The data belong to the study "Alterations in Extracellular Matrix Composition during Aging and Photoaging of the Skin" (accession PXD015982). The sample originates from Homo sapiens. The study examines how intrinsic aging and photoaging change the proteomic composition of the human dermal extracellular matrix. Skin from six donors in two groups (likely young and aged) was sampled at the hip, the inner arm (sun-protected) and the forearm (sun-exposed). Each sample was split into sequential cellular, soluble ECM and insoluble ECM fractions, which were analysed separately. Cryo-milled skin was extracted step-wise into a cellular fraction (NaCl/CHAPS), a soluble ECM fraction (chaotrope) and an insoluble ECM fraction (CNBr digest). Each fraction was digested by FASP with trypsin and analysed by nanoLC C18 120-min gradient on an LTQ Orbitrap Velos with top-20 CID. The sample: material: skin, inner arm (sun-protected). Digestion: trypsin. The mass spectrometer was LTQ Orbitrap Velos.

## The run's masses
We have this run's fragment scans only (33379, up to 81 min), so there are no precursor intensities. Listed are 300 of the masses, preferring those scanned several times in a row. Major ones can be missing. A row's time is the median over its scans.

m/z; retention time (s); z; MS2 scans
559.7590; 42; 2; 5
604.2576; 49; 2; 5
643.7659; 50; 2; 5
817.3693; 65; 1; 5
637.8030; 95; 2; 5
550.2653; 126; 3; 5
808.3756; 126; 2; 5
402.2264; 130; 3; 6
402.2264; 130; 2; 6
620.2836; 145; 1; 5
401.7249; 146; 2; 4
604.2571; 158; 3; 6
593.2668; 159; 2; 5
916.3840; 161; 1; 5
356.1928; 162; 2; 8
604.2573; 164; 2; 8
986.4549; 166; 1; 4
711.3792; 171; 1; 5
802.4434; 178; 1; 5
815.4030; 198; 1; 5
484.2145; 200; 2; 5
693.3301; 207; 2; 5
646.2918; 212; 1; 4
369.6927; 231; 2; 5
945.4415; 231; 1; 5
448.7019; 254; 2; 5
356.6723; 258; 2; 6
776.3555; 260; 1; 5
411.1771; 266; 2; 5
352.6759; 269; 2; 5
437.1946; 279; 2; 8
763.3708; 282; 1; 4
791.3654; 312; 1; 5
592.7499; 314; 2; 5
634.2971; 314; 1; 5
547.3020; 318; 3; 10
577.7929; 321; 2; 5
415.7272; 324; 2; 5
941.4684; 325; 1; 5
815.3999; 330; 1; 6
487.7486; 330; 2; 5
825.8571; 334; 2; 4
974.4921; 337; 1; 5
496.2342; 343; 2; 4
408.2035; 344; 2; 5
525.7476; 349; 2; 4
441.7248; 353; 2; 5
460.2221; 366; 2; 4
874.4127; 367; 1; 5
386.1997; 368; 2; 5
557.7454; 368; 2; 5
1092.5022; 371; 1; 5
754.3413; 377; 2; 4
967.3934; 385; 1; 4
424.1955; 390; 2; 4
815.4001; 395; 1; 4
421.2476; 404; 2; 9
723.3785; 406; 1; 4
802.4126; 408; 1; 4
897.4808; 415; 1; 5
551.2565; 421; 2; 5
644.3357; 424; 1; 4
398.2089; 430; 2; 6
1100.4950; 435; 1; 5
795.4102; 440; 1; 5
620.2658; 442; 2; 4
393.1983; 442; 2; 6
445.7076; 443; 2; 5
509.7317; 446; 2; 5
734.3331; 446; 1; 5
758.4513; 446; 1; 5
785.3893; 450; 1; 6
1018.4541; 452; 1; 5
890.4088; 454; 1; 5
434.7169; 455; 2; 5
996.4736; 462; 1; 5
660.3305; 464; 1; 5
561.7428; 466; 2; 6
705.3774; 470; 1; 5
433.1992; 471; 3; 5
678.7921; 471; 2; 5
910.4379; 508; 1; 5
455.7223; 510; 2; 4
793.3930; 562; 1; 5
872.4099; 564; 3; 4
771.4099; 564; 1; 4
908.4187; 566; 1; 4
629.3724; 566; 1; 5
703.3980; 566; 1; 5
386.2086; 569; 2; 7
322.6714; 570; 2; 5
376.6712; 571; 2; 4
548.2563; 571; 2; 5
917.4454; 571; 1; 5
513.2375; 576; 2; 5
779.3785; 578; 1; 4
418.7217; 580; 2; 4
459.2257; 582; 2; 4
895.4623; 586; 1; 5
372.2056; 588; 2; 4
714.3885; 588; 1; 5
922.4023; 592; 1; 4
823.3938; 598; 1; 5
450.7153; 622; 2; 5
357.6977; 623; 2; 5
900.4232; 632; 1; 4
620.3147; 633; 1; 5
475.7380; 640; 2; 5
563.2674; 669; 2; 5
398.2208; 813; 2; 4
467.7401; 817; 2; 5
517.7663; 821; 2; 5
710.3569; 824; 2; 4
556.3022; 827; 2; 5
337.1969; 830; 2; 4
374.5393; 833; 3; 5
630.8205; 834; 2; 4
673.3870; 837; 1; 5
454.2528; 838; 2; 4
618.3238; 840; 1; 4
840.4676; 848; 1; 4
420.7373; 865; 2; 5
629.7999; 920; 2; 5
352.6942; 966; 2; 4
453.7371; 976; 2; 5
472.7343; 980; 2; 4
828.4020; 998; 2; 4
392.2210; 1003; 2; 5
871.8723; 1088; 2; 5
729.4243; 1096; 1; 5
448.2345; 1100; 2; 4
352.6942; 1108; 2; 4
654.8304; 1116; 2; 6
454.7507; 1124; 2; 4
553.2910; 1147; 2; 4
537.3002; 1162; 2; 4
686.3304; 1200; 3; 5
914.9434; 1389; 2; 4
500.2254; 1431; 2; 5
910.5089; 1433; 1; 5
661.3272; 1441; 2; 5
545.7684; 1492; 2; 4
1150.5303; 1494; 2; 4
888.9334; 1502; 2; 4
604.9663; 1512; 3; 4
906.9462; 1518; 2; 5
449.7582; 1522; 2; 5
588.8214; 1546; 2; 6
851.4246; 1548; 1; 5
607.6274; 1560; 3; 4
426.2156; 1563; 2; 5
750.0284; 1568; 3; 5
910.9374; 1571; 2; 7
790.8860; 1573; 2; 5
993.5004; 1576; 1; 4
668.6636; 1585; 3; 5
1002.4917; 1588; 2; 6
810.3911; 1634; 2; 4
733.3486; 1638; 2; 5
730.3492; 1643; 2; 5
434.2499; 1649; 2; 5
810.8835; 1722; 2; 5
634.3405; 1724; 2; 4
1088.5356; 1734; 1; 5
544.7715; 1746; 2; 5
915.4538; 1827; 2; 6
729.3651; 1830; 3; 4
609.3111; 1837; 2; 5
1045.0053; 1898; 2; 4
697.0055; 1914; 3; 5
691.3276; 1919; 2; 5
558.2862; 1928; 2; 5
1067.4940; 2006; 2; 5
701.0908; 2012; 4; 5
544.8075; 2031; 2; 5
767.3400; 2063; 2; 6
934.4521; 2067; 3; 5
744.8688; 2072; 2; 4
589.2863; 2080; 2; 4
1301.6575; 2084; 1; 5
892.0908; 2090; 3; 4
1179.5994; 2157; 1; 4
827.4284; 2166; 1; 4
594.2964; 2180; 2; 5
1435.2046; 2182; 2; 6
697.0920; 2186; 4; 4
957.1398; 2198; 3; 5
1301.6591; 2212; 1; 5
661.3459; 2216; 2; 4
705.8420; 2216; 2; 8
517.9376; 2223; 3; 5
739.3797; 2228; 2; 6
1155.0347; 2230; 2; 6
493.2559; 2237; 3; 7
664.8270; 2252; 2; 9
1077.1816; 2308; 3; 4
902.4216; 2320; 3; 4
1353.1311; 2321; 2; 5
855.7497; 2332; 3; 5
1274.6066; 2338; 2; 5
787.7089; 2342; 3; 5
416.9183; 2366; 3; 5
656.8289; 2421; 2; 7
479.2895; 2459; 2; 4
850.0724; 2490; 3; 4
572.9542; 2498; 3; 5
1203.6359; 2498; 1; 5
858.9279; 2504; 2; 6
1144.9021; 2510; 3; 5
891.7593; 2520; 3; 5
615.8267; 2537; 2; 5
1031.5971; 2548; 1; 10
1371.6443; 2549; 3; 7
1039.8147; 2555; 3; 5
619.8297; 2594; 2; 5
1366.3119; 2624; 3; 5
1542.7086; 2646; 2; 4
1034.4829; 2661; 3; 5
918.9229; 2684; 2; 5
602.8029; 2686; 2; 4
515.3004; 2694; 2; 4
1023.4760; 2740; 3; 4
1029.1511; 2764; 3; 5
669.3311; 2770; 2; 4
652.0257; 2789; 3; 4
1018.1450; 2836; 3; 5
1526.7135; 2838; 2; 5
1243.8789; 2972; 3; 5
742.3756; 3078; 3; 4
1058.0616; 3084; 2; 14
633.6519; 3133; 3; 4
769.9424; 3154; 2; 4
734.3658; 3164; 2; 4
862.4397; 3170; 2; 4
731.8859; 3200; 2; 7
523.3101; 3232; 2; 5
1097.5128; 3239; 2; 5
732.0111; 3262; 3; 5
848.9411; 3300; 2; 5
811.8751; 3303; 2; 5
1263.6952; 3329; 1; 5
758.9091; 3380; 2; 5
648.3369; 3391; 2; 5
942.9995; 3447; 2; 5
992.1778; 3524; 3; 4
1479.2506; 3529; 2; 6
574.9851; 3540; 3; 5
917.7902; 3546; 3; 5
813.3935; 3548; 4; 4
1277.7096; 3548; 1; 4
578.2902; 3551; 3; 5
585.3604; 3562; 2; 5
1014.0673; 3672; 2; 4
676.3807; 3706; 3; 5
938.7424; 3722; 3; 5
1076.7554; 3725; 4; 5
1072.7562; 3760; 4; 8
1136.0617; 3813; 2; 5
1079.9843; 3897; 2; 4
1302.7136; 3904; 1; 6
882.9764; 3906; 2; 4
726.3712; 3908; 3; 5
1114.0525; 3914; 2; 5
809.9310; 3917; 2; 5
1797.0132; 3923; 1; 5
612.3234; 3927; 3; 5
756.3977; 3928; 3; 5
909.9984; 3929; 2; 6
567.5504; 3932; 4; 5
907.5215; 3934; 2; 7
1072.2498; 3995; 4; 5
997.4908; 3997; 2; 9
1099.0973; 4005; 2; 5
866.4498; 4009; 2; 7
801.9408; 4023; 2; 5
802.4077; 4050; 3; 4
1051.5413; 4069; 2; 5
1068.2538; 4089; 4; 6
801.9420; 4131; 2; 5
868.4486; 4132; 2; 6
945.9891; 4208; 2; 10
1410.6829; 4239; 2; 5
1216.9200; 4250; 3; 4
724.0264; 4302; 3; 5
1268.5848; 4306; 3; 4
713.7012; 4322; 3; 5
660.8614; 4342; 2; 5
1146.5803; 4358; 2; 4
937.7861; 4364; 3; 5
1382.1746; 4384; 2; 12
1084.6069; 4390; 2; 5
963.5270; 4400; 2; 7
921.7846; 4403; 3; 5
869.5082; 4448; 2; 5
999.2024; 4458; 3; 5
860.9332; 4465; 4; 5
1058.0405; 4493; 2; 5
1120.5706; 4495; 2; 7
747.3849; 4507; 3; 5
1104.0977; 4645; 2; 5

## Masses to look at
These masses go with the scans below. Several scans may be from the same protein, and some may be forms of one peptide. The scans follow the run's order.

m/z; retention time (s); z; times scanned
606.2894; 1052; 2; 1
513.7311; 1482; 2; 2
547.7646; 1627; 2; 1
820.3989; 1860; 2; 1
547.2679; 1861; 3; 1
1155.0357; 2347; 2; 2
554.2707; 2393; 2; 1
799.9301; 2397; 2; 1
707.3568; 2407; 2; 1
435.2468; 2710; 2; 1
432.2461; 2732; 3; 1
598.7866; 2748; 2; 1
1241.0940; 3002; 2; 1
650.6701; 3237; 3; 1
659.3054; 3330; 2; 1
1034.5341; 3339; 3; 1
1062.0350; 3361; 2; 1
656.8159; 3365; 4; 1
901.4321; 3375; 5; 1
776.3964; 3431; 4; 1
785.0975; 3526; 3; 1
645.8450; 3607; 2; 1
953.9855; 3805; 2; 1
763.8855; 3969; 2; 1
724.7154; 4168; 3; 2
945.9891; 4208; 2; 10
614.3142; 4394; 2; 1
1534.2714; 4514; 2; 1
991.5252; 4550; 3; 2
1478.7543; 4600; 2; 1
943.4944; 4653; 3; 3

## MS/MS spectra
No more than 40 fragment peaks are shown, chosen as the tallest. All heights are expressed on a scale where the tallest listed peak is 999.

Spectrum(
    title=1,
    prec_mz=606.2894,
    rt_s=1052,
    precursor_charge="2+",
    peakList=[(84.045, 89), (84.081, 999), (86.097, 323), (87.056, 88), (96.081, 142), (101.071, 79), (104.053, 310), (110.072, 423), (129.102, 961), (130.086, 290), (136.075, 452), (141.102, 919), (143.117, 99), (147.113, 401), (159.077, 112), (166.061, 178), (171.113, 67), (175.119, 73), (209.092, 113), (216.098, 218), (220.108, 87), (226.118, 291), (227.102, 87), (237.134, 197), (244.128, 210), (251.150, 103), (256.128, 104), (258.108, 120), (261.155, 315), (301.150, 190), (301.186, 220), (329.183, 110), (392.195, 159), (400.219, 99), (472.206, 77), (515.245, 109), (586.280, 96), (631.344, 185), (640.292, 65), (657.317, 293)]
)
Suggested sequence: K[Carbamidomethyl]DVDAAYMNK
Assignment confidence: 0.60
Also possible: KD[Carbamidomethyl]VDAAYMNK, probability 0.10; another sequence or form, probability 0.30
Assigned peaks, taking the likeliest candidate: imm. K-NH3 (84.081) | y(1)-H2O (129.102) | imm. Y (136.075) | y(1) (147.113) | y(2) (261.155) | imm. M (104.053) | b(6) (657.317) | y(1)-NH3 (130.086) | y(2)-NH3 (244.128) | b(2) (301.150) | y(3) (392.195) | internal DAA (258.108) | b(4) (515.245) | b(3) (400.219) | b(5) (586.280) | imm. N (87.056) | b(6)-NH3 (640.292)

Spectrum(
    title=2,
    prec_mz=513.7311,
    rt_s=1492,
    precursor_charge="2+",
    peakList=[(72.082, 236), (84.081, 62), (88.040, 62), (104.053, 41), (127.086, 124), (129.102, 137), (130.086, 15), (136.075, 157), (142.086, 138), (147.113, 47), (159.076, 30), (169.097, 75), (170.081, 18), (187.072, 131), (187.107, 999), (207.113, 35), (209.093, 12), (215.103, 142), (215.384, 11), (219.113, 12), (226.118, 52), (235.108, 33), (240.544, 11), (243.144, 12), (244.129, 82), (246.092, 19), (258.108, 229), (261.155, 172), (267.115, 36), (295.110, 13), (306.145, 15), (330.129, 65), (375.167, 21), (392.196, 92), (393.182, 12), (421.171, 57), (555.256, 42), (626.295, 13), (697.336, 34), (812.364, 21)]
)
Suggested sequence: DVDAAYMNK
Assignment confidence: 0.99
Also possible: n/a
Assigned peaks: a(2) (187.107) | imm. V (72.082) | internal DAA (258.108) | y(2) (261.155) | imm. Y (136.075) | b(2) (215.103) | y(1)-H2O (129.102) | internal DA (187.072) | y(3) (392.196) | y(2)-NH3 (244.129) | b(3) (330.129) | imm. K-NH3 (84.081) | a(1) (88.040) | internal DAAY (421.171) | y(1) (147.113) | y(4) (555.256) | imm. M (104.053) | internal YM-CO (267.115) | internal AY-CO (207.113) | y(6) (697.336) | internal AY (235.108) | internal DA-CO (159.076) | y(7) (812.364) | y(3)-NH3 (375.167) | internal MN (246.092) | y(1)-NH3 (130.086) | internal AAY (306.145) | internal YM (295.110) | y(5) (626.295) | y(2)-H2O (243.144)

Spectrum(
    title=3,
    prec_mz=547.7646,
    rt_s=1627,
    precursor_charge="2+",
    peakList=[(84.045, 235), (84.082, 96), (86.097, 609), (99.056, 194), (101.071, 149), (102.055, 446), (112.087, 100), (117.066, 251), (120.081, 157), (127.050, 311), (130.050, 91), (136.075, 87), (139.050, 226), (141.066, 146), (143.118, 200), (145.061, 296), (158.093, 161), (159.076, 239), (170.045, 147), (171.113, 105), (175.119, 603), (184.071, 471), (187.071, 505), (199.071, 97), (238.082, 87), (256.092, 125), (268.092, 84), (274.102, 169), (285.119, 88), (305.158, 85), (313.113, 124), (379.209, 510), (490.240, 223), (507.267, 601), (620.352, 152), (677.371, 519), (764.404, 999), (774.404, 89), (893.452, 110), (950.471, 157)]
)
Suggested sequence: GSGESGIQGFR
Assignment confidence: 0.99
Also possible: n/a
Assigned peaks: y(7) (764.404) | imm. L/I (86.097) | y(1) (175.119) | y(4) (507.267) | y(6) (677.371) | y(3) (379.209) | internal GE (187.071) | b(3)-H2O (184.071) | imm. E (102.055) | b(2)-H2O (127.050) | b(2) (145.061) | a(2) (117.066) | internal GE-CO (159.076) | imm. E-H2O (84.045) | y(4)-NH3 (490.240) | internal GI-CO (143.118) | internal SGE (274.102) | y(1)-NH3 (158.093) | y(9) (950.471) | imm. F (120.081) | y(5) (620.352) | imm. Q (101.071) | internal SGE-H2O (256.092) | b(4)-H2O (313.113) | y(8) (893.452) | internal GI (171.113) | imm. R-NH3 (112.087) | y(2)-NH3 (305.158)

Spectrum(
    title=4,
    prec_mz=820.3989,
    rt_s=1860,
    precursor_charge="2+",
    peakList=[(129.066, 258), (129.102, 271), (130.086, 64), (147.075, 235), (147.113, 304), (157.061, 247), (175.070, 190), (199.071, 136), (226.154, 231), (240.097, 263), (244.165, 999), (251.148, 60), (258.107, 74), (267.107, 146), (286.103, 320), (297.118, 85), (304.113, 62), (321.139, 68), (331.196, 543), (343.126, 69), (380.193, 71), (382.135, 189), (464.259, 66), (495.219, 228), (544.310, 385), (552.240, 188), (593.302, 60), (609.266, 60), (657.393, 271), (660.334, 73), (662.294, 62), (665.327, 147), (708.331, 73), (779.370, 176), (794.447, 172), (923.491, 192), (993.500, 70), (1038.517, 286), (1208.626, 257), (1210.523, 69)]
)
Suggested sequence: SSEQGLDEHINVSPK
Assignment confidence: 0.99
Also possible: n/a
Assigned peaks: y(2) (244.165) | y(3) (331.196) | y(5) (544.310) | b(3)-H2O (286.103) | y(1) (147.113) | y(9) (1038.517) | y(1)-H2O (129.102) | y(6) (657.393) | internal EQ-H2O (240.097) | y(11) (1208.626) | b(2)-H2O (157.061) | a(2) (147.075) | y(2)-H2O (226.154) | internal LDEH (495.219) | y(8) (923.491) | b(2) (175.070) | internal DEH (382.135) | y(7) (794.447) | internal EH (267.107) | internal EQ (258.107) | y(12)-NH3²⁺ (660.334) | internal EHI (380.193) | b(11) (1210.523) | internal HINV (464.259) | y(1)-NH3 (130.086) | b(3) (304.113) | internal HI (251.148)

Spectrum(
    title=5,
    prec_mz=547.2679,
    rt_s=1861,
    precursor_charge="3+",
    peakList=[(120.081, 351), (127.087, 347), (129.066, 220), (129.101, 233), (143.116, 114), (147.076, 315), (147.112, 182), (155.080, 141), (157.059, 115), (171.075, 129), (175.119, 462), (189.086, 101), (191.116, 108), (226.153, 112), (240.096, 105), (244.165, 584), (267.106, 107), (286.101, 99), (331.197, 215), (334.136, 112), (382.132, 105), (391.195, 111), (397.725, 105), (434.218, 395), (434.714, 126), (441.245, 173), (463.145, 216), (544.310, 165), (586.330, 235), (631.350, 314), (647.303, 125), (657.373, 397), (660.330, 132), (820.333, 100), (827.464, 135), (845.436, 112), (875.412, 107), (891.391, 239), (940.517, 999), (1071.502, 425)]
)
The same neutral mass as scan 4, at another charge and at about the same time. Shared peaks include that scan's y(1), y(2), y(3) and y(5).
Suggested sequence: SSEQGLDEHINVSPK
Assignment confidence: 0.90
Also possible: n/a
Assigned peaks: y(2) (244.165) | a(2) (147.076) | y(1)-H2O (129.101) | y(3) (331.197) | y(1) (147.112) | y(5) (544.310) | y(12)-NH3²⁺ (660.330) | b(2)-H2O (157.059) | y(2)-H2O (226.153) | y(7)²⁺ (397.725) | internal DEH (382.132) | b(3)-H2O (286.101)

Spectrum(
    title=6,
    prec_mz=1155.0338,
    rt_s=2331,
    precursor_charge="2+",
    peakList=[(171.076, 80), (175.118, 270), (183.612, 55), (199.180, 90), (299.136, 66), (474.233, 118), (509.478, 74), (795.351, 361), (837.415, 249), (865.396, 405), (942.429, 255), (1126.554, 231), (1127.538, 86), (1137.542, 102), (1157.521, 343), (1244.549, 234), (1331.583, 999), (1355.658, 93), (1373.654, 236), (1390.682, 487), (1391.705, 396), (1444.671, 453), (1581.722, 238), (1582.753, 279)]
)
Suggested sequence: LLEGEDAHLSSSQFSSGSQSSR
Assignment confidence: 0.90
Also possible: n/a
Assigned peaks: y(13) (1331.583) | y(14) (1444.671) | b(8) (865.396) | y(8) (795.351) | y(11) (1157.521) | y(1) (175.118) | y(9) (942.429) | a(8) (837.415) | y(15) (1581.722) | y(12) (1244.549) | a(2) (199.180)

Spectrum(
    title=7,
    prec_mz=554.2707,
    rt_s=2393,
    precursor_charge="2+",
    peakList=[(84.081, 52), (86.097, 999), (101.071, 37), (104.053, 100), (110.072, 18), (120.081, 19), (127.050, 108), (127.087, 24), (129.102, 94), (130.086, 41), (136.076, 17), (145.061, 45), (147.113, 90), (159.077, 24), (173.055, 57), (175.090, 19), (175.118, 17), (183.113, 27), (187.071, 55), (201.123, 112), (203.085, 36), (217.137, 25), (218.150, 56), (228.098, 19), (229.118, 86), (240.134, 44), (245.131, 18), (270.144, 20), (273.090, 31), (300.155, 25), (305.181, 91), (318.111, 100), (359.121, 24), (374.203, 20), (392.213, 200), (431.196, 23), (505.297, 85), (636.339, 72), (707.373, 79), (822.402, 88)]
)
Suggested sequence: GDIDAMISSAK
Assignment confidence: 0.99
Also possible: n/a
Assigned peaks: imm. L/I (86.097) | y(4) (392.213) | y(2)-NH3 (201.123) | internal DAM (318.111) | imm. M (104.053) | y(1)-H2O (129.102) | y(3) (305.181) | y(1) (147.113) | y(8) (822.402) | internal DI (229.118) | y(5) (505.297) | y(7) (707.373) | y(6) (636.339) | b(2) (173.055) | y(2) (218.150) | internal DA (187.071) | imm. K-NH3 (84.081) | a(2) (145.061) | y(1)-NH3 (130.086) | internal AM (203.085) | internal MI-CO (217.137) | internal IDA (300.155) | internal SA (159.077) | internal IDAM (431.196) | y(4)-H2O (374.203) | internal AM-CO (175.090) | internal MI (245.131)

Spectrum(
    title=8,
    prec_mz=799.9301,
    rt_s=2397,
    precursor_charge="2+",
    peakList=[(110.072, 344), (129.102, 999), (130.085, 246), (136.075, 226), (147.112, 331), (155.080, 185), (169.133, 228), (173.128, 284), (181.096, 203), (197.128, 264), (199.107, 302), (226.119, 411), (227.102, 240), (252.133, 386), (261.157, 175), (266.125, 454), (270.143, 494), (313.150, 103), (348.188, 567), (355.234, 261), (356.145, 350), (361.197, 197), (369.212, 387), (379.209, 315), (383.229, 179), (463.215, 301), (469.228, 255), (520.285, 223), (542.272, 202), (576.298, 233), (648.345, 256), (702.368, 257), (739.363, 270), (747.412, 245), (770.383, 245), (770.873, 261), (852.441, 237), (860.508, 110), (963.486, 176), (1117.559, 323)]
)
Suggested sequence: VPTAIHQLYLDSNK
Assignment confidence: 0.99
Also possible: n/a
Assigned peaks: y(1)-H2O (129.102) | y(3) (348.188) | internal PTA (270.143) | b(4) (369.212) | internal PTA-H2O (252.133) | imm. H (110.072) | y(1) (147.112) | y(9) (1117.559) | internal IHQ (379.209) | y(4) (463.215) | y(6) (739.363) | b(2) (197.128) | internal PTAIHQ (648.345) | y(1)-NH3 (130.085) | b(7) (747.412) | y(7) (852.441) | y(5) (576.298) | a(2) (169.133) | imm. Y (136.075) | internal PTAIH (520.285) | internal HQLY (542.272) | internal PTAI (383.229) | y(8)-NH3 (963.486) | y(2) (261.157) | b(8) (860.508)

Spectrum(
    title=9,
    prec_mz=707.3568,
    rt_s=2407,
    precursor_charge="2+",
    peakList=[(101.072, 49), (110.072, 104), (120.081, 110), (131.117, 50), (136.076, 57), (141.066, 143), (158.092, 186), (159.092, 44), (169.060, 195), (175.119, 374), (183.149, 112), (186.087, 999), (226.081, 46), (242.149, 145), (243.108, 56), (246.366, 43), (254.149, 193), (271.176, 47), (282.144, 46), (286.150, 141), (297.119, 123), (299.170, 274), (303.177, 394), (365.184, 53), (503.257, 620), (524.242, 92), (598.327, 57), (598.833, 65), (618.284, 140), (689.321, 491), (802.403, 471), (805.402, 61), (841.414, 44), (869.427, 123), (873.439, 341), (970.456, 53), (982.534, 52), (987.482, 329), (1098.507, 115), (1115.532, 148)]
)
Suggested sequence: ANLQNAIADAEQR
Assignment confidence: 0.99
Also possible: n/a
Assigned peaks: b(2) (186.087) | y(4) (503.257) | y(6) (689.321) | y(7) (802.403) | y(2) (303.177) | y(1) (175.119) | y(8) (873.439) | y(9) (987.482) | b(3) (299.170) | b(2)-NH3 (169.060) | a(2) (158.092) | internal LQ (242.149) | y(2)-NH3 (286.150) | y(5) (618.284) | y(10)-NH3 (1098.507) | b(5)-NH3 (524.242) | internal QN (243.108) | y(9)-NH3 (970.456) | imm. Q (101.072) | a(3) (271.176) | b(3)-NH3 (282.144)

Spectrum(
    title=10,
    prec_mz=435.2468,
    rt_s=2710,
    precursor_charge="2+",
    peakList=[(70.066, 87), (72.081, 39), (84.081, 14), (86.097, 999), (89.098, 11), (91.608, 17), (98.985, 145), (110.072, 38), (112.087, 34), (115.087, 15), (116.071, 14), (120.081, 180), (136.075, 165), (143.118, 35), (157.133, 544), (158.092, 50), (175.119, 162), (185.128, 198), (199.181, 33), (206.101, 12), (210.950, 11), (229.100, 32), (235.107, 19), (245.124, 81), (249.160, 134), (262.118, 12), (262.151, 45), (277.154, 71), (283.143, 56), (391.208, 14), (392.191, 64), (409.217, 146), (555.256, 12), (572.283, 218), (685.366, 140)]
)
Suggested sequence: ALLYFSR
Assignment confidence: 0.99
Also possible: n/a
Assigned peaks: imm. L/I (86.097) | a(2) (157.133) | y(4) (572.283) | b(2) (185.128) | imm. F (120.081) | imm. Y (136.075) | y(1) (175.119) | y(3) (409.217) | y(5) (685.366) | internal LY-CO (249.160) | y(2)-NH3 (245.124) | internal LY (277.154) | y(3)-NH3 (392.191) | y(1)-NH3 (158.092) | y(2) (262.151) | imm. R-NH3 (112.087) | internal FS (235.107) | y(3)-H2O (391.208) | y(4)-NH3 (555.256)

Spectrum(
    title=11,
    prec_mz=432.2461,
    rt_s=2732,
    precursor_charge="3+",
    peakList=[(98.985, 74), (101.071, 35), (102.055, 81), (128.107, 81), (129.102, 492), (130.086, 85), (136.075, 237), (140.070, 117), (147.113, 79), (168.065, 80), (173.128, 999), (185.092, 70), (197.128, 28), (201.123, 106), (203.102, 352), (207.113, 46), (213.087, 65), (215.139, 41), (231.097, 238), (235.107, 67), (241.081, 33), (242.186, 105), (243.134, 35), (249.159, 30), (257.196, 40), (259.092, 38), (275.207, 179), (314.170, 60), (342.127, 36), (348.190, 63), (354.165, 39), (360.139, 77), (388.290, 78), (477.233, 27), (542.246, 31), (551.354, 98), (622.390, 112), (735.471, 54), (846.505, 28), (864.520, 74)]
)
Suggested sequence: unknown

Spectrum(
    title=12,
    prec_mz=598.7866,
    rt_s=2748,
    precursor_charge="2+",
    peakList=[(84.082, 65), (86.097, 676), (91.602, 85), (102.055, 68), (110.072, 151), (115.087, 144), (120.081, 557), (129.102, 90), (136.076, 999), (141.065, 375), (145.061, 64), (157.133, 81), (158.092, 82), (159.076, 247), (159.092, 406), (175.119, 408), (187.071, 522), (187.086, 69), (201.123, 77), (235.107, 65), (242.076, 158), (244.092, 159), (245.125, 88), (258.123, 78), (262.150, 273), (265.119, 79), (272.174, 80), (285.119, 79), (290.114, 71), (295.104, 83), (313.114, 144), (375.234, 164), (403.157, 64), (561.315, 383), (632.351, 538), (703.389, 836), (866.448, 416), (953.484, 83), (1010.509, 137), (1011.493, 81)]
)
Suggested sequence: ADGSYAAWLSR
Assignment confidence: 0.99
Also possible: n/a
Assigned peaks: imm. Y (136.076) | y(6) (703.389) | imm. L/I (86.097) | y(5) (632.351) | b(2) (187.071) | y(7) (866.448) | y(1) (175.119) | imm. W (159.092) | y(4) (561.315) | y(2) (262.150) | a(2) (159.076) | y(3) (375.234) | b(3) (244.092) | b(4)-H2O (313.114) | y(9) (1010.509) | y(2)-NH3 (245.125) | y(8) (953.484) | y(1)-NH3 (158.092) | internal AW (258.123) | internal LS (201.123) | internal YA (235.107) | internal GS (145.061)

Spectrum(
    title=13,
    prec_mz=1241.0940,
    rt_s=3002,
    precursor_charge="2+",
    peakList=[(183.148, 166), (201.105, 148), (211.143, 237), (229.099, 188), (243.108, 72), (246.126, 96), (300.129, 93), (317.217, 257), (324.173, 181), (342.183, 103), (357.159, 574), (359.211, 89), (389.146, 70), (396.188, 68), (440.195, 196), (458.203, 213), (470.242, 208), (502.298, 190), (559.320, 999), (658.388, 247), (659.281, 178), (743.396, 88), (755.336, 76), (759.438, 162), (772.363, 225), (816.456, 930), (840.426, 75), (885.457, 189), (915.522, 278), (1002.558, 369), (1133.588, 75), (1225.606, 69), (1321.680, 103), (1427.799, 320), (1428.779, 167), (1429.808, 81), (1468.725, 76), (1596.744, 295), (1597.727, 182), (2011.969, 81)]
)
Suggested sequence: LPMQTSNIC[Carbamidomethyl]DTSMSVGTVGGQGIK
Assignment confidence: 0.99
Also possible: n/a
Assigned peaks: y(6) (559.320) | y(9) (816.456) | internal PMQ (357.159) | y(11) (1002.558) | y(16) (1596.744) | y(10) (915.522) | y(3) (317.217) | y(7) (658.388) | b(2) (211.143) | b(7) (772.363) | internal PMQT (458.203) | b(4) (470.242) | y(5) (502.298) | b(8) (885.457) | internal PM (229.099) | b(3)-H2O (324.173) | internal PMQTSN (659.281) | a(2) (183.148) | y(8) (759.438) | internal PM-CO (201.105) | b(3) (342.183) | y(14) (1321.680) | internal GGQG (300.129) | y(20) (2011.969) | b(7)-NH3 (755.336) | y(12) (1133.588) | internal GGQ (243.108) | internal IC[Carbamidomethyl]D (389.146)

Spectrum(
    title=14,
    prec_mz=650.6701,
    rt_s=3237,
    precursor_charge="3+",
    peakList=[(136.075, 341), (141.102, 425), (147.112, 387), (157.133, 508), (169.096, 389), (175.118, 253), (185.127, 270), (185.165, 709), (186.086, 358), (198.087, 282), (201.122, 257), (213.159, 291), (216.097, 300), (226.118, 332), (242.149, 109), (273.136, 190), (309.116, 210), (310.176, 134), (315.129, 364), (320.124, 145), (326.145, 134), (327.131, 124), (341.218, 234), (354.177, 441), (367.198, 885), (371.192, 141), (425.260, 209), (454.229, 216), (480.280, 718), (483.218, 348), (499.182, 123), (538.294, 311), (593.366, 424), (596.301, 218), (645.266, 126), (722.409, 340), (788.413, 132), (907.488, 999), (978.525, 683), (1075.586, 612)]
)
Suggested sequence: VIQSQDGFPAGQELLGYK
Assignment confidence: 0.99
Also possible: n/a
Assigned peaks: y(8) (907.488) | y(3) (367.198) | y(4) (480.280) | a(2) (185.165) | y(9) (978.525) | y(10) (1075.586) | internal PAGQ (354.177) | internal PA-CO (141.102) | y(5) (593.366) | internal PA (169.096) | y(1) (147.112) | internal GQE (315.129) | internal GQ (186.086) | internal PAGQE (483.218) | imm. Y (136.075) | y(6) (722.409) | internal PAG (226.118) | y(10)²⁺ (538.294) | internal QS (216.097) | b(2) (213.159) | internal QS-H2O (198.087) | b(3) (341.218) | internal PAGQEL (596.301) | internal DGF (320.124) | internal QEL (371.192) | y(2) (310.176) | internal IQ (242.149)

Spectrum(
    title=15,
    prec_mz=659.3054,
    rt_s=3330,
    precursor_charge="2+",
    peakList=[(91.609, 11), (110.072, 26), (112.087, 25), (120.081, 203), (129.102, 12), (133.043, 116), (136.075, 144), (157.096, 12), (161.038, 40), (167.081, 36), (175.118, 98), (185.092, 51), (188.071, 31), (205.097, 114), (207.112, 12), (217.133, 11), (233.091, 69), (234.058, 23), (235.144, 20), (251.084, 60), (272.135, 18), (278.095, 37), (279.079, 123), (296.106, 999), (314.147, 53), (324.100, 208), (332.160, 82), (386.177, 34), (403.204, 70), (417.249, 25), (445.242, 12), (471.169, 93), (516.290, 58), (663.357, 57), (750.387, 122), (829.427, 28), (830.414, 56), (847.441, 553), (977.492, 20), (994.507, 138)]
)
Suggested sequence: C[Carbamidomethyl]YFPSFLGGNR
Assignment confidence: 0.99
Also possible: n/a
Assigned peaks: a(2) (296.106) | y(8) (847.441) | b(2) (324.100) | imm. F (120.081) | imm. Y (136.075) | y(9) (994.507) | y(7) (750.387) | a(1) (133.043) | y(1) (175.118) | b(3) (471.169) | internal FPS (332.160) | y(4) (403.204) | y(5) (516.290) | y(6) (663.357) | y(8)-NH3 (830.414) | internal FPS-H2O (314.147) | internal PS (185.092) | internal PS-H2O (167.081) | y(4)-NH3 (386.177) | y(8)-H2O (829.427) | imm. R-NH3 (112.087) | y(2)-NH3 (272.135) | internal PS-CO (157.096) | internal PSFL (445.242)

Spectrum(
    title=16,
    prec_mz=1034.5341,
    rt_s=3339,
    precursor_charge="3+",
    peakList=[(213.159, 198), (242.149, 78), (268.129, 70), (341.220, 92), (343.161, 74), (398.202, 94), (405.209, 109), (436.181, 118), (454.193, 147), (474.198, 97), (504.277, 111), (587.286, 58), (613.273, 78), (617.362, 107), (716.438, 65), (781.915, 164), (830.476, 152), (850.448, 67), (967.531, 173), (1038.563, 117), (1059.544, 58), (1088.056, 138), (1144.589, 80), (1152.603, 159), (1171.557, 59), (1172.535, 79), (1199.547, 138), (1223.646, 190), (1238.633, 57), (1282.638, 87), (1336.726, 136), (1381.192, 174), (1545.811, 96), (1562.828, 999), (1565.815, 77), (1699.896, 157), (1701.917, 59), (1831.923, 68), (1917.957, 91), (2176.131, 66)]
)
Suggested sequence: VIQPTSGMIGSLSMHPELANAHNVIVTER
Assignment confidence: 0.99
Also possible: n/a
Assigned peaks: y(14) (1562.828) | b(2) (213.159) | y(11) (1223.646) | y(26)²⁺ (1381.192) | y(8) (967.531) | y(14)²⁺ (781.915) | y(10) (1152.603) | y(15) (1699.896) | y(7) (830.476) | y(20)²⁺ (1088.056) | y(12) (1336.726) | y(9) (1038.563) | y(4) (504.277) | y(3) (405.209) | y(5) (617.362) | internal PTSGM (474.198) | y(14)-NH3 (1545.811) | b(3) (341.220) | y(17) (1917.957) | y(21)²⁺ (1144.589) | internal IQ (242.149) | internal PTSG (343.161) | y(15)²⁺ (850.448) | y(6) (716.438) | internal PTSGMI (587.286) | y(19)²⁺ (1059.544) | y(23)²⁺ (1238.633)

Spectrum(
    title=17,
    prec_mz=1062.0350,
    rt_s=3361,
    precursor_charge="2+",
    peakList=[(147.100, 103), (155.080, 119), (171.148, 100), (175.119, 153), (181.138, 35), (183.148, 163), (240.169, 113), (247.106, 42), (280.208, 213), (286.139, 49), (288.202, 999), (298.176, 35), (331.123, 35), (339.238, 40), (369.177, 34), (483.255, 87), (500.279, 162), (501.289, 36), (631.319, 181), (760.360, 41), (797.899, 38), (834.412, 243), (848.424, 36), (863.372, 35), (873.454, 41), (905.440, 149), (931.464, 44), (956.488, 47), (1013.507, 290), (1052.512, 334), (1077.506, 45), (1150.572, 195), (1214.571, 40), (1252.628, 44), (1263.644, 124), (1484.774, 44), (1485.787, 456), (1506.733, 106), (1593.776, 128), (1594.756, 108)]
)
Suggested sequence: VVGPISGADLHGM[Oxidation]LEMPDLR
Assignment confidence: 0.90
Also possible: n/a
Assigned peaks: y(2) (288.202) | y(9)-CH4SO (1013.507) | y(10)-CH4SO (1150.572) | y(5) (631.319) | y(4) (500.279) | y(1) (175.119) | y(15)-CH4SO (1593.776) | y(11)-CH4SO (1263.644) | y(14)-CH4SO (1506.733) | a(2) (171.148) | y(4)-NH3 (483.255) | y(8)-CH4SO (956.488) | y(9) (1077.506) | y(7) (873.454) | y(6) (760.360) | y(10) (1214.571) | internal PIS (298.176) | internal SGAD (331.123)

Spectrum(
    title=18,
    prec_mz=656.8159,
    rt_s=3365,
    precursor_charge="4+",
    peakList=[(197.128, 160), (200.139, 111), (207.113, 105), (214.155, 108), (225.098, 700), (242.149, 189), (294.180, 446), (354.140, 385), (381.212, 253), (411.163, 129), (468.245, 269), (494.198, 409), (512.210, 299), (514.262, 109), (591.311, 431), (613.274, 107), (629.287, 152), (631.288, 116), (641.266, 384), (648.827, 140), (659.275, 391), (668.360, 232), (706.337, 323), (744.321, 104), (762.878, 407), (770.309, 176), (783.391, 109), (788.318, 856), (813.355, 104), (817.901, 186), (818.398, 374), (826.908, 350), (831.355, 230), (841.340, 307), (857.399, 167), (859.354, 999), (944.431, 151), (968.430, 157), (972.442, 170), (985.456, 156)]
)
Suggested sequence: SHEGTFEAIQLDDERIDSLSSFK
Assignment confidence: 0.99
Also possible: n/a
Assigned peaks: b(8) (859.354) | b(7) (788.318) | b(2) (225.098) | y(2) (294.180) | y(10)²⁺ (591.311) | b(5)-H2O (494.198) | y(13)²⁺ (762.878) | b(6) (659.275) | b(3) (354.140) | b(6)-H2O (641.266) | y(14)-NH3²⁺ (818.398) | y(14)²⁺ (826.908) | y(12)²⁺ (706.337) | b(8)-H2O (841.340) | b(5) (512.210) | y(4) (468.245) | y(3) (381.212) | y(6) (668.360) | internal IQ (242.149) | y(14)-H2O²⁺ (817.901) | b(7)-H2O (770.309) | b(9) (972.442) | y(11)²⁺ (648.827) | b(4) (411.163) | internal DERI (514.262) | y(7) (783.391) | internal IQ-CO (214.155)

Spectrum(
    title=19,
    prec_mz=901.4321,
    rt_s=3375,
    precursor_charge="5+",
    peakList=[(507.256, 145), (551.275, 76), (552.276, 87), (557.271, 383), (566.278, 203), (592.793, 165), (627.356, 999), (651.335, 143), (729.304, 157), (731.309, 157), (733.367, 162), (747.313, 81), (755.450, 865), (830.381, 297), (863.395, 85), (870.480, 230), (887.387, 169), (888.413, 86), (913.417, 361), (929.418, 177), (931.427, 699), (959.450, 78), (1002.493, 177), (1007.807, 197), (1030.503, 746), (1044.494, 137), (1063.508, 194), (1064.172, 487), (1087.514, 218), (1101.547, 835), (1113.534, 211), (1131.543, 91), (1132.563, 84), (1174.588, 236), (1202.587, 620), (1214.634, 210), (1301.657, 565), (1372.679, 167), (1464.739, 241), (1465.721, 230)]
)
Suggested sequence: ALC[Carbamidomethyl]DRDVTVTAIGIGDMFHEKHESENLYSIAC[Carbamidomethyl]DKPQQVR
Assignment confidence: 0.90
Also possible: n/a
Assigned peaks: y(5) (627.356) | y(6) (755.450) | y(9) (1101.547) | b(9) (1030.503) | b(8) (931.427) | b(11) (1202.587) | y(11) (1301.657) | b(10)-H2O²⁺ (557.271) | b(8)-H2O (913.417) | b(7) (830.381) | y(12) (1464.739) | a(11) (1174.588) | y(7) (870.480) | y(18)²⁺ (1087.514) | b(10)-H2O (1113.534) | y(10) (1214.634) | b(10)²⁺ (566.278) | y(27)³⁺ (1063.508) | b(13) (1372.679) | b(11)-H2O²⁺ (592.793) | b(6) (731.309) | y(11)²⁺ (651.335) | y(26)³⁺ (1044.494) | b(10) (1131.543) | b(18)-H2O²⁺ (959.450) | y(9)²⁺ (551.275)

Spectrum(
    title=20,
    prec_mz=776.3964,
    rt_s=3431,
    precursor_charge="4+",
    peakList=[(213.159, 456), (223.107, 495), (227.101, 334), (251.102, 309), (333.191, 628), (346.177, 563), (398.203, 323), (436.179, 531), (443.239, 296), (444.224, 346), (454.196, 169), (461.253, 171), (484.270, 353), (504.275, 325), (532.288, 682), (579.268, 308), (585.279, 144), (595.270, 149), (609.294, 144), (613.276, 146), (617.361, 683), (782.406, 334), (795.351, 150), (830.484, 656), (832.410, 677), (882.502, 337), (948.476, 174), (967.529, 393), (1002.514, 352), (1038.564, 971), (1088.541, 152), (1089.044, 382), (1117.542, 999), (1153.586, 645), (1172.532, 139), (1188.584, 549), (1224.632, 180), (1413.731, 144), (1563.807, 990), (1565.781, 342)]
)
Against scan 16, the neutral mass is about 0.98 Da heavier. Shared peaks include that scan's b(2), y(4), y(5), y(8) and y(9). Moved by the same mass, divided by the ion's charge: that scan's y(10) to 1153.586, y(11) to 1224.632, y(14) to 1563.807, y(14)²⁺ to 782.406, y(20)²⁺ to 1088.541.
Suggested sequence: VIQPTSGMIGSLSMHPELAN[Deamidated]AHNVIVTER
Assignment confidence: 0.90
Also possible: n/a
Assigned peaks: y(14) (1563.807) | y(9) (1038.564) | y(5) (617.361) | y(10) (1153.586) | b(2) (213.159) | y(8) (967.529) | y(20)²⁺ iso1 (1089.044) | y(8)²⁺ (484.270) | y(14)²⁺ (782.406) | y(4) (504.275) | y(11) (1224.632) | y(20)²⁺ (1088.541)

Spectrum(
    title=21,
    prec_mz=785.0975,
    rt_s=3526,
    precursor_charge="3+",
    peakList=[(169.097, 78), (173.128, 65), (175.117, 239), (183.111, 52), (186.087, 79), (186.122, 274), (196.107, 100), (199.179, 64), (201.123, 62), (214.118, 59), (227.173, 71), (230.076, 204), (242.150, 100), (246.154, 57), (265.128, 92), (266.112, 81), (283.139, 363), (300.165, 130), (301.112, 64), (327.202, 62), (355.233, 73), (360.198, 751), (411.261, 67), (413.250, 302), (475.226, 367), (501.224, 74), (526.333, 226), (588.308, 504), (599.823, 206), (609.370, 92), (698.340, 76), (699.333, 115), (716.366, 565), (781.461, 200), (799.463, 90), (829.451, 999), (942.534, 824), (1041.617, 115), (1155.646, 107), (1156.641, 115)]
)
Suggested sequence: NK[Carbamidomethyl]ILTATVDNANVLLQIDNAR
Assignment confidence: 0.40
Also possible: [Carbamidomethyl]-NKILTATVDNANVLLQIDNAR, probability 0.35; another sequence or form, probability 0.25
Assigned peaks, taking the likeliest candidate: y(7) (829.451) | y(8) (942.534) | y(3) (360.198) | y(6) (716.366) | y(5) (588.308) | y(4) (475.226) | b(2)-NH3 (283.139) | b(3) (413.250) | internal NV-CO (186.122) | y(1) (175.117) | b(4) (526.333) | b(11)²⁺ (599.823) | internal DN (230.076) | b(7)-H2O (781.461) | b(2) (300.165) | y(6)-NH3 (699.333) | y(10) iso1 (1156.641) | y(10) (1155.646) | internal LQ (242.150) | b(5)-H2O (609.370) | b(7) (799.463) | internal NA (186.087) | internal LLQ (355.233) | internal IL (227.173) | internal TV-CO (173.128) | internal DNA (301.112) | internal IL-CO (199.179) | internal TV (201.123) | internal NVL (327.202) | internal NV (214.118) | y(2) (246.154) | internal TV-H2O (183.111)

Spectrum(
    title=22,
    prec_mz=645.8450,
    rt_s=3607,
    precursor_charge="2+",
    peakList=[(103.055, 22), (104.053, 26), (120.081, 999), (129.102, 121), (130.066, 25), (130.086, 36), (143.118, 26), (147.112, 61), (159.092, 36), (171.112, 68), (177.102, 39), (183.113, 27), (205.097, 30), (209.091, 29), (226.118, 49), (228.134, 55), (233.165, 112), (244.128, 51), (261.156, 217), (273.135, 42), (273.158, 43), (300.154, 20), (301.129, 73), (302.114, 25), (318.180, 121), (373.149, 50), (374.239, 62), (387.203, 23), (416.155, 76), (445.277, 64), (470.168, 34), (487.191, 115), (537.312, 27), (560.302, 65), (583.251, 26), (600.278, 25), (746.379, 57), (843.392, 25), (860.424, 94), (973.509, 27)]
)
Suggested sequence: LGFINWDAINK
Assignment confidence: 0.99
Also possible: n/a
Assigned peaks: imm. F (120.081) | y(2) (261.156) | b(3) (318.180) | y(1)-H2O (129.102) | internal NWDA (487.191) | y(7) (860.424) | internal NWD (416.155) | internal NW (301.129) | b(2) (171.112) | y(5) (560.302) | y(4) (445.277) | y(3) (374.239) | y(1) (147.112) | y(6) (746.379) | internal IN (228.134) | y(2)-NH3 (244.128) | internal WDA (373.149) | internal NW-CO (273.135) | internal GF-CO (177.102) | y(1)-NH3 (130.086) | imm. W (159.092) | internal GF (205.097) | y(8) (973.509) | a(2) (143.118) | y(7)-NH3 (843.392) | internal WD (302.114) | internal DAI (300.154)

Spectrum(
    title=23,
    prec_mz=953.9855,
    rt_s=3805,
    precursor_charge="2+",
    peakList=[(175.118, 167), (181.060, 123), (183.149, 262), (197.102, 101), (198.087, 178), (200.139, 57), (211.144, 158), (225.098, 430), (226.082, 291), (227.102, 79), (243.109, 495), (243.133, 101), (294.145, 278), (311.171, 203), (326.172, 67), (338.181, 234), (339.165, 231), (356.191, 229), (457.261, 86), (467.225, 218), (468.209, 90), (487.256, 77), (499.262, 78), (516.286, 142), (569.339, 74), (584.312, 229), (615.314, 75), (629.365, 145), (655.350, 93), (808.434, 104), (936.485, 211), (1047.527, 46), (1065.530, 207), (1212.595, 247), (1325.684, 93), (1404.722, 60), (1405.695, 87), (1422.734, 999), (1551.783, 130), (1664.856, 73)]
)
Suggested sequence: unassigned

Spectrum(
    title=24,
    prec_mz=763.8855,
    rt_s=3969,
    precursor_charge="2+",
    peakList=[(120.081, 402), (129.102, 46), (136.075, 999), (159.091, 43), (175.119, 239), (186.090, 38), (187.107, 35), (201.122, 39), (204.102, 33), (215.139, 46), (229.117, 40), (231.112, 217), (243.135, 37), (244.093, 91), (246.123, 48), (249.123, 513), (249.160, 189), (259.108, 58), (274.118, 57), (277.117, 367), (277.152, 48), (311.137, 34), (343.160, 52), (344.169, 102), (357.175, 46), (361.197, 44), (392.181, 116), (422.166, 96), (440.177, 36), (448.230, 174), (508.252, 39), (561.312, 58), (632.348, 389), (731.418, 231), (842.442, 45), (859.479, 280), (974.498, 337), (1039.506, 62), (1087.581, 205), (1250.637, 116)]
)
Suggested sequence: EFYLDQVALSWR
Assignment confidence: 0.99
Also possible: n/a
Assigned peaks: imm. Y (136.075) | a(2) (249.123) | imm. F (120.081) | y(5) (632.348) | b(2) (277.117) | y(8) (974.498) | y(7) (859.479) | y(1) (175.119) | y(6) (731.418) | y(9) (1087.581) | internal YL-CO (249.160) | y(3) (448.230) | y(10) (1250.637) | internal YLD (392.181) | y(2)-NH3 (344.169) | b(3)-H2O (422.166) | internal DQ (244.093) | b(2)-H2O (259.108) | y(4) (561.312) | internal SW (274.118) | internal DQV (343.160) | internal YL (277.152) | internal SW-CO (246.123) | internal LDQ (357.175) | y(7)-NH3 (842.442) | y(2) (361.197) | imm. W (159.091) | internal LD (229.117) | internal LS (201.122) | b(3) (440.177) | internal FY (311.137)

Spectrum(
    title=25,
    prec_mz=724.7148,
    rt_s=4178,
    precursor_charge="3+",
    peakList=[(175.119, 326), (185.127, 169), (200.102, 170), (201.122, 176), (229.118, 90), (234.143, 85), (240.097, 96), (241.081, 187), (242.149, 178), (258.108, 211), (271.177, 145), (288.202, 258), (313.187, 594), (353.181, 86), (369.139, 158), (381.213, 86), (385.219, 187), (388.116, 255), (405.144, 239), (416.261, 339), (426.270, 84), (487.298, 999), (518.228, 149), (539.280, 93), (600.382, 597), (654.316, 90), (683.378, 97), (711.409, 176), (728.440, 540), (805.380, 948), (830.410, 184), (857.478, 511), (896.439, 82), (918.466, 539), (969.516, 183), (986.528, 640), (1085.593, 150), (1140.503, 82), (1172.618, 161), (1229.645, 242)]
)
Suggested sequence: LAQIQEM[Oxidation]IGSVEEQLAQLR
Assignment confidence: 0.99
Also possible: n/a
Assigned peaks: y(4) (487.298) | y(8) (986.528) | y(5) (600.382) | b(3) (313.187) | y(6) (728.440) | y(7) (857.478) | y(3) (416.261) | y(1) (175.119) | y(2) (288.202) | y(11) (1229.645) | internal QEM[Oxidation] (405.144) | internal QE (258.108) | b(7) (830.410) | internal QI (242.149) | internal VE-CO (201.122) | y(6)-NH3 (711.409) | internal AQ (200.102) | b(2) (185.127) | y(10) (1172.618) | y(9) (1085.593) | internal IQEM[Oxidation] (518.228) | y(2)-NH3 (271.177) | internal QE-H2O (240.097) | internal VE (229.118) | b(4) (426.270)

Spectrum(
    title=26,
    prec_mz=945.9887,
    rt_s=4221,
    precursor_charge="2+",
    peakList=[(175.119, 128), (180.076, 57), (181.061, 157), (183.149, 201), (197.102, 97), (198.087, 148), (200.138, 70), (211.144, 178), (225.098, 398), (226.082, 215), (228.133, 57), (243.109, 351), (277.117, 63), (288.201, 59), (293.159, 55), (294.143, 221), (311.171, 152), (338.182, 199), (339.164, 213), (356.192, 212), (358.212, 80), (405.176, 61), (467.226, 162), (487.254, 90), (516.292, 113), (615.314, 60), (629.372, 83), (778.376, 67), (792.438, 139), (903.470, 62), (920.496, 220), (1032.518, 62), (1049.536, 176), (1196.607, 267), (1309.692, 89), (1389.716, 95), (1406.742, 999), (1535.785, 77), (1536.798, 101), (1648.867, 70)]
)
Suggested sequence: QNLEPLFEQYINNLR
Assignment confidence: 0.99
Also possible: n/a
Assigned peaks: y(11) (1406.742) | b(2)-H2O (225.098) | b(2) (243.109) | y(9) (1196.607) | y(7) (920.496) | b(2)-NH3 (226.082) | b(3)-NH3 (339.164) | b(3) (356.192) | internal PL-CO (183.149) | b(3)-H2O (338.182) | internal PL (211.144) | y(8) (1049.536) | b(4)-H2O (467.226) | y(6) (792.438) | y(1) (175.119) | y(4) (516.292) | y(12) iso1 (1536.798) | y(11)-NH3 (1389.716) | internal EPLF (487.254) | y(10) (1309.692) | y(5) (629.372) | internal PLF (358.212) | y(12) (1535.785) | internal NL-CO (200.138) | y(13) (1648.867) | internal PLFEQY (778.376) | internal FE (277.117) | y(7)-NH3 (903.470) | y(8)-NH3 (1032.518) | internal FEQ (405.176) | internal PLFEQ (615.314) | y(2) (288.201) | internal NL (228.133)

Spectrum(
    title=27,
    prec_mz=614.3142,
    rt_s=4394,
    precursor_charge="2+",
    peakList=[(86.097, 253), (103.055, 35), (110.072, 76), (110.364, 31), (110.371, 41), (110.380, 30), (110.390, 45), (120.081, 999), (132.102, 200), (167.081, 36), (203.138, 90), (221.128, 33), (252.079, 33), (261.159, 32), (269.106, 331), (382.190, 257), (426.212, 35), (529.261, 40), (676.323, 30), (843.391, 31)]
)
Suggested sequence: MHIFFTTFAL
Assignment confidence: 0.99
Also possible: n/a
Assigned peaks: imm. F (120.081) | b(2) (269.106) | b(3) (382.190) | imm. L/I (86.097) | y(1) (132.102) | y(2) (203.138) | imm. H (110.072) | b(4) (529.261) | internal IF (261.159) | b(5) (676.323)

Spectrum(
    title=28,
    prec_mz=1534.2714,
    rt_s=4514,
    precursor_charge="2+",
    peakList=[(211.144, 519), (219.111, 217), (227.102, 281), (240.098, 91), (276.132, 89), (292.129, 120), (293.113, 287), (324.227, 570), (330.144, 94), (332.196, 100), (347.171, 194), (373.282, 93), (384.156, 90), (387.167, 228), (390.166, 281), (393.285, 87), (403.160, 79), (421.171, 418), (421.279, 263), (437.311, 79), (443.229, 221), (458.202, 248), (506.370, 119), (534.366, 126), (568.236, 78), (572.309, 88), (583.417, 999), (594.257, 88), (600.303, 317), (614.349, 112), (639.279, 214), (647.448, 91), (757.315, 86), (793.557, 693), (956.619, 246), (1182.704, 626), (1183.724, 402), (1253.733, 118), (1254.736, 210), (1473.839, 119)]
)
Suggested sequence: YEQFALYGYATTADGYAPEYPLPLIIK
Assignment confidence: 0.90
Also possible: n/a
Assigned peaks: y(5) (583.417) | y(7) (793.557) | y(10) (1182.704) | internal LPL (324.227) | internal PL (211.144) | b(3) (421.171) | internal PEYPL (600.303) | b(2) (293.113) | internal PE (227.102) | internal PEY (390.166) | internal PLPL (421.279) | y(8) (956.619) | internal FA (219.111) | b(5) (639.279) | internal QFA (347.171) | internal PLPLI (534.366) | internal GYA (292.129) | y(13) (1473.839) | y(11) (1253.733) | internal FAL (332.196) | y(3) (373.282) | internal PLPLII (647.448) | internal YGY (384.156) | internal QF (276.132) | b(3)-H2O (403.160) | internal LPLI (437.311) | b(4) (568.236)

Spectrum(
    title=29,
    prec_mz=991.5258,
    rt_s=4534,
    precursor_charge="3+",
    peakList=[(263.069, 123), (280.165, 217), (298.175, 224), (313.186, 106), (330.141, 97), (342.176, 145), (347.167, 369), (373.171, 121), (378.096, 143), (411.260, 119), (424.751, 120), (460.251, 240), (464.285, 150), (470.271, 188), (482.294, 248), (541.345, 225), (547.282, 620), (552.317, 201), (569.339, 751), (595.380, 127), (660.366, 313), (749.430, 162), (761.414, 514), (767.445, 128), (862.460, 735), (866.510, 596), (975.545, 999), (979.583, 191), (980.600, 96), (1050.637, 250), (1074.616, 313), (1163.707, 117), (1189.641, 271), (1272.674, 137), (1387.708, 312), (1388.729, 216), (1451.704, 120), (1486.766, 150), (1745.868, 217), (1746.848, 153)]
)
Suggested sequence: KQNVVPTVLALGSDVDM[Oxidation]DVLTTLSLGDR
Assignment confidence: 0.99
Also possible: n/a
Assigned peaks: y(9) (975.545) | b(5) (569.339) | y(8) (862.460) | y(5) (547.282) | b(8) (866.510) | y(7) (761.414) | y(3) (347.167) | y(10) (1074.616) | y(6) (660.366) | y(13)-CH4SO (1387.708) | y(11) (1189.641) | b(10) (1050.637) | internal PTVLA (482.294) | y(4) (460.251) | a(5) (541.345) | internal VPT (298.175) | internal VPT-H2O (280.165) | b(5)-NH3 (552.317) | b(9) (979.583) | b(4) (470.271) | b(7)-H2O (749.430) | y(14)-CH4SO (1486.766) | internal QNV (342.176) | internal DM[Oxidation]D (378.096) | y(12)-CH4SO (1272.674) | b(7) (767.445) | internal PTVLAL (595.380) | internal DM[Oxidation] (263.069) | internal LGSD (373.171) | y(13) (1451.704) | b(8)-H2O²⁺ (424.751) | internal PTVL (411.260) | b(11) (1163.707) | internal NVV (313.186) | y(3)-NH3 (330.141)

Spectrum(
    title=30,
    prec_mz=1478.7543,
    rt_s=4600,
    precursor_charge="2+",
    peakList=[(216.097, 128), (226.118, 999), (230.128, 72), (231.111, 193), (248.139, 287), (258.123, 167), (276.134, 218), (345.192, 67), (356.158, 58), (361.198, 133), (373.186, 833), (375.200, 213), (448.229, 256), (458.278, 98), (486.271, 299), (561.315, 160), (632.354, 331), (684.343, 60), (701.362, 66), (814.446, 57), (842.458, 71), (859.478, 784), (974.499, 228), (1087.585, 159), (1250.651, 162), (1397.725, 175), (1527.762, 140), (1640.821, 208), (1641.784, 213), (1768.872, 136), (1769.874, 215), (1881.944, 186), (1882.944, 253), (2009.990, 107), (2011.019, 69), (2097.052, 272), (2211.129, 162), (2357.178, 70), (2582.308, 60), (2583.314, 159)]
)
Against scan 24, this peptide measures about 1429.74 Da heavier. Shared peaks include that scan's y(2), y(3), y(4), y(5), y(7), y(8), y(9) and y(10).
Suggested sequence: QFVPQFISQLQNEFYLDQVALSWR
Assignment confidence: 0.99
Also possible: n/a
Assigned peaks: internal PQ (226.118) | internal PQF (373.186) | y(7) (859.478) | y(5) (632.354) | internal PQFI (486.271) | a(2) (248.139) | y(17) (2097.052) | y(3) (448.229) | y(15) iso1 (1882.944) | y(8) (974.499) | b(2) (276.134) | y(14) iso1 (1769.874) | b(3) (375.200) | y(13) (1640.821) | y(15) (1881.944) | y(11) (1397.725) | b(2)-H2O (258.123) | y(10) (1250.651) | y(4) (561.315) | y(21) iso1 (2583.314) | y(9) (1087.585) | y(14) (1768.872) | y(2) (361.198) | internal SQ (216.097) | y(16) (2009.990) | b(7)-H2O (842.458) | y(19) (2357.178) | internal PQFISQ (701.362) | y(21) (2582.308)

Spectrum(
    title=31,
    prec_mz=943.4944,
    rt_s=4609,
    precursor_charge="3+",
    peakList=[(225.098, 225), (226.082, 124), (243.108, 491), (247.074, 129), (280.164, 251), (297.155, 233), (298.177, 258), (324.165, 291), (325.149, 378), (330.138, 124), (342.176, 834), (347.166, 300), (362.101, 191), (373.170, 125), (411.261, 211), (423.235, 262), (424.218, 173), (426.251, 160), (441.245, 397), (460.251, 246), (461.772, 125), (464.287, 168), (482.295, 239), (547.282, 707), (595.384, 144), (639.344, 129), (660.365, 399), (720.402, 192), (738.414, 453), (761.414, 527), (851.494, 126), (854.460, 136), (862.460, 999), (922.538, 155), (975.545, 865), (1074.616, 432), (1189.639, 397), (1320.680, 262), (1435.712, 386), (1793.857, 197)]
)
Against scan 29, this peptide measures about 144.09 Da lighter. Recurring here: that scan's y(4), y(5), y(6), y(7), y(8), y(9), y(10) and y(11).
Suggested sequence: QNVVPTVLALGSDVDMDVLTTLSLGDR
Assignment confidence: 0.99
Also possible: n/a
Assigned peaks: y(8) (862.460) | y(9) (975.545) | b(3) (342.176) | y(5) (547.282) | y(7) (761.414) | b(2) (243.108) | b(7) (738.414) | y(10) (1074.616) | y(6) (660.365) | b(4) (441.245) | y(11) (1189.639) | y(13) (1435.712) | b(3)-NH3 (325.149) | y(3) (347.166) | b(3)-H2O (324.165) | b(4)-H2O (423.235) | y(12) (1320.680) | internal VPT (298.177) | internal VPT-H2O (280.164) | y(4) (460.251) | internal PTVLA (482.295) | b(2)-H2O (225.098) | internal PTVL (411.261) | y(17) (1793.857) | b(7)-H2O (720.402) | internal DMD (362.101) | b(4)-NH3 (424.218) | b(9) (922.538) | internal PTVLAL (595.384) | b(6) (639.344) | internal DM (247.074) | b(8) (851.494) | internal LGSD (373.170) | y(3)-NH3 (330.138) | b(2)-NH3 (226.082)

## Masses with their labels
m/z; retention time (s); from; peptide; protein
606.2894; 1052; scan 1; K[Carbamidomethyl]DVDAAYMNK (uncertain); KRT5 (or a close relative), if the peptide is right
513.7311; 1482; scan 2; DVDAAYMNK; KRT5 (or a close relative)
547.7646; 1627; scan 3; GSGESGIQGFR; a variant or close relative of DMKN
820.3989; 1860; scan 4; SSEQGLDEHINVSPK; SCEL
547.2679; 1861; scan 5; SSEQGLDEHINVSPK; SCEL
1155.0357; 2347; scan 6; LLEGEDAHLSSSQFSSGSQSSR; KRT14 (or a close relative)
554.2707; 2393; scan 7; GDIDAMISSAK; LAMA3
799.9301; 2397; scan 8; VPTAIHQLYLDSNK; PRELP
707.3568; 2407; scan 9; ANLQNAIADAEQR; KRT5 (or a close relative)
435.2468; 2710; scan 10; ALLYFSR; DMKN
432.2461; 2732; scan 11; unknown; -
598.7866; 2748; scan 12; ADGSYAAWLSR; C4A (or a close relative)
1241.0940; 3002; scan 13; LPMQTSNIC[Carbamidomethyl]DTSMSVGTVGGQGIK; DSC1
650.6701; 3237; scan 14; VIQSQDGFPAGQELLGYK; DSC1
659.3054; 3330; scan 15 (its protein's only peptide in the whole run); C[Carbamidomethyl]YFPSFLGGNR; ACER1 (rests on one peptide)
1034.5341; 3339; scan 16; VIQPTSGMIGSLSMHPELANAHNVIVTER; DSG1
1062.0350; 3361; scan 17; VVGPISGADLHGM[Oxidation]LEMPDLR; DSG1
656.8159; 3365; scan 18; SHEGTFEAIQLDDERIDSLSSFK; COL6A2
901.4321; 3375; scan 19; ALC[Carbamidomethyl]DRDVTVTAIGIGDMFHEKHESENLYSIAC[Carbamidomethyl]DKPQQVR; COL6A2
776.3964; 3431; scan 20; VIQPTSGMIGSLSMHPELAN[Deamidated]AHNVIVTER; DSG1
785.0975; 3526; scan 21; NK[Carbamidomethyl]ILTATVDNANVLLQIDNAR (only a guess); KRT14 (or a close relative), if the peptide is right
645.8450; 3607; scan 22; LGFINWDAINK; DMKN
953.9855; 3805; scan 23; unknown; -
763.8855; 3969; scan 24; EFYLDQVALSWR; COL6A2
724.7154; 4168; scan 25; LAQIQEM[Oxidation]IGSVEEQLAQLR; KRT14 (or a close relative)
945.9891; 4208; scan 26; QNLEPLFEQYINNLR; KRT5 (or a close relative)
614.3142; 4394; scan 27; MHIFFTTFAL; FBLN2
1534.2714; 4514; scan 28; YEQFALYGYATTADGYAPEYPLPLIIK; DSC1
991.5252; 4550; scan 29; KQNVVPTVLALGSDVDM[Oxidation]DVLTTLSLGDR; COL6A2
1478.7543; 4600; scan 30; QFVPQFISQLQNEFYLDQVALSWR; COL6A2
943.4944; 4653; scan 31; QNVVPTVLALGSDVDMDVLTTLSLGDR; COL6A2

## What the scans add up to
- Scans 2, 9 and 26: 3 peptides of Keratin, type II cytoskeletal 5 (KRT5, P13647). These scans cover residues 213-227, 278-286 and 408-420 of its 590 residues. 2 of the peptides could also come from a close relative. Scan 1 may belong here too.
- Scans 3, 10 and 22: 3 peptides of Dermokine (DMKN, Q6E0U4) or of its close relatives.
- Scans 6 and 25: 2 peptides of Keratin, type I cytoskeletal 14 (KRT14, P02533). These scans cover residues 370-388 and 418-439 of its 472 residues. Scan 21 may belong here too.
- Scans 13, 14 and 28: 3 peptides of Desmocollin-1 (DSC1, Q08554). These scans cover residues 205-231, 477-494 and 752-775 of its 894 residues.
- Scans 16, 17 and 20: 2 peptides of Desmoglein-1 (DSG1, Q02413). These scans cover residues 868-887 and 926-954 of its 1049 residues.
- Scans 18, 19, 24, 29, 30 and 31: 6 peptides of Collagen alpha-2(VI) chain (COL6A2, P12110). These scans cover residues 72-95, 666-688, 746-784 and 966-993 of its 1019 residues.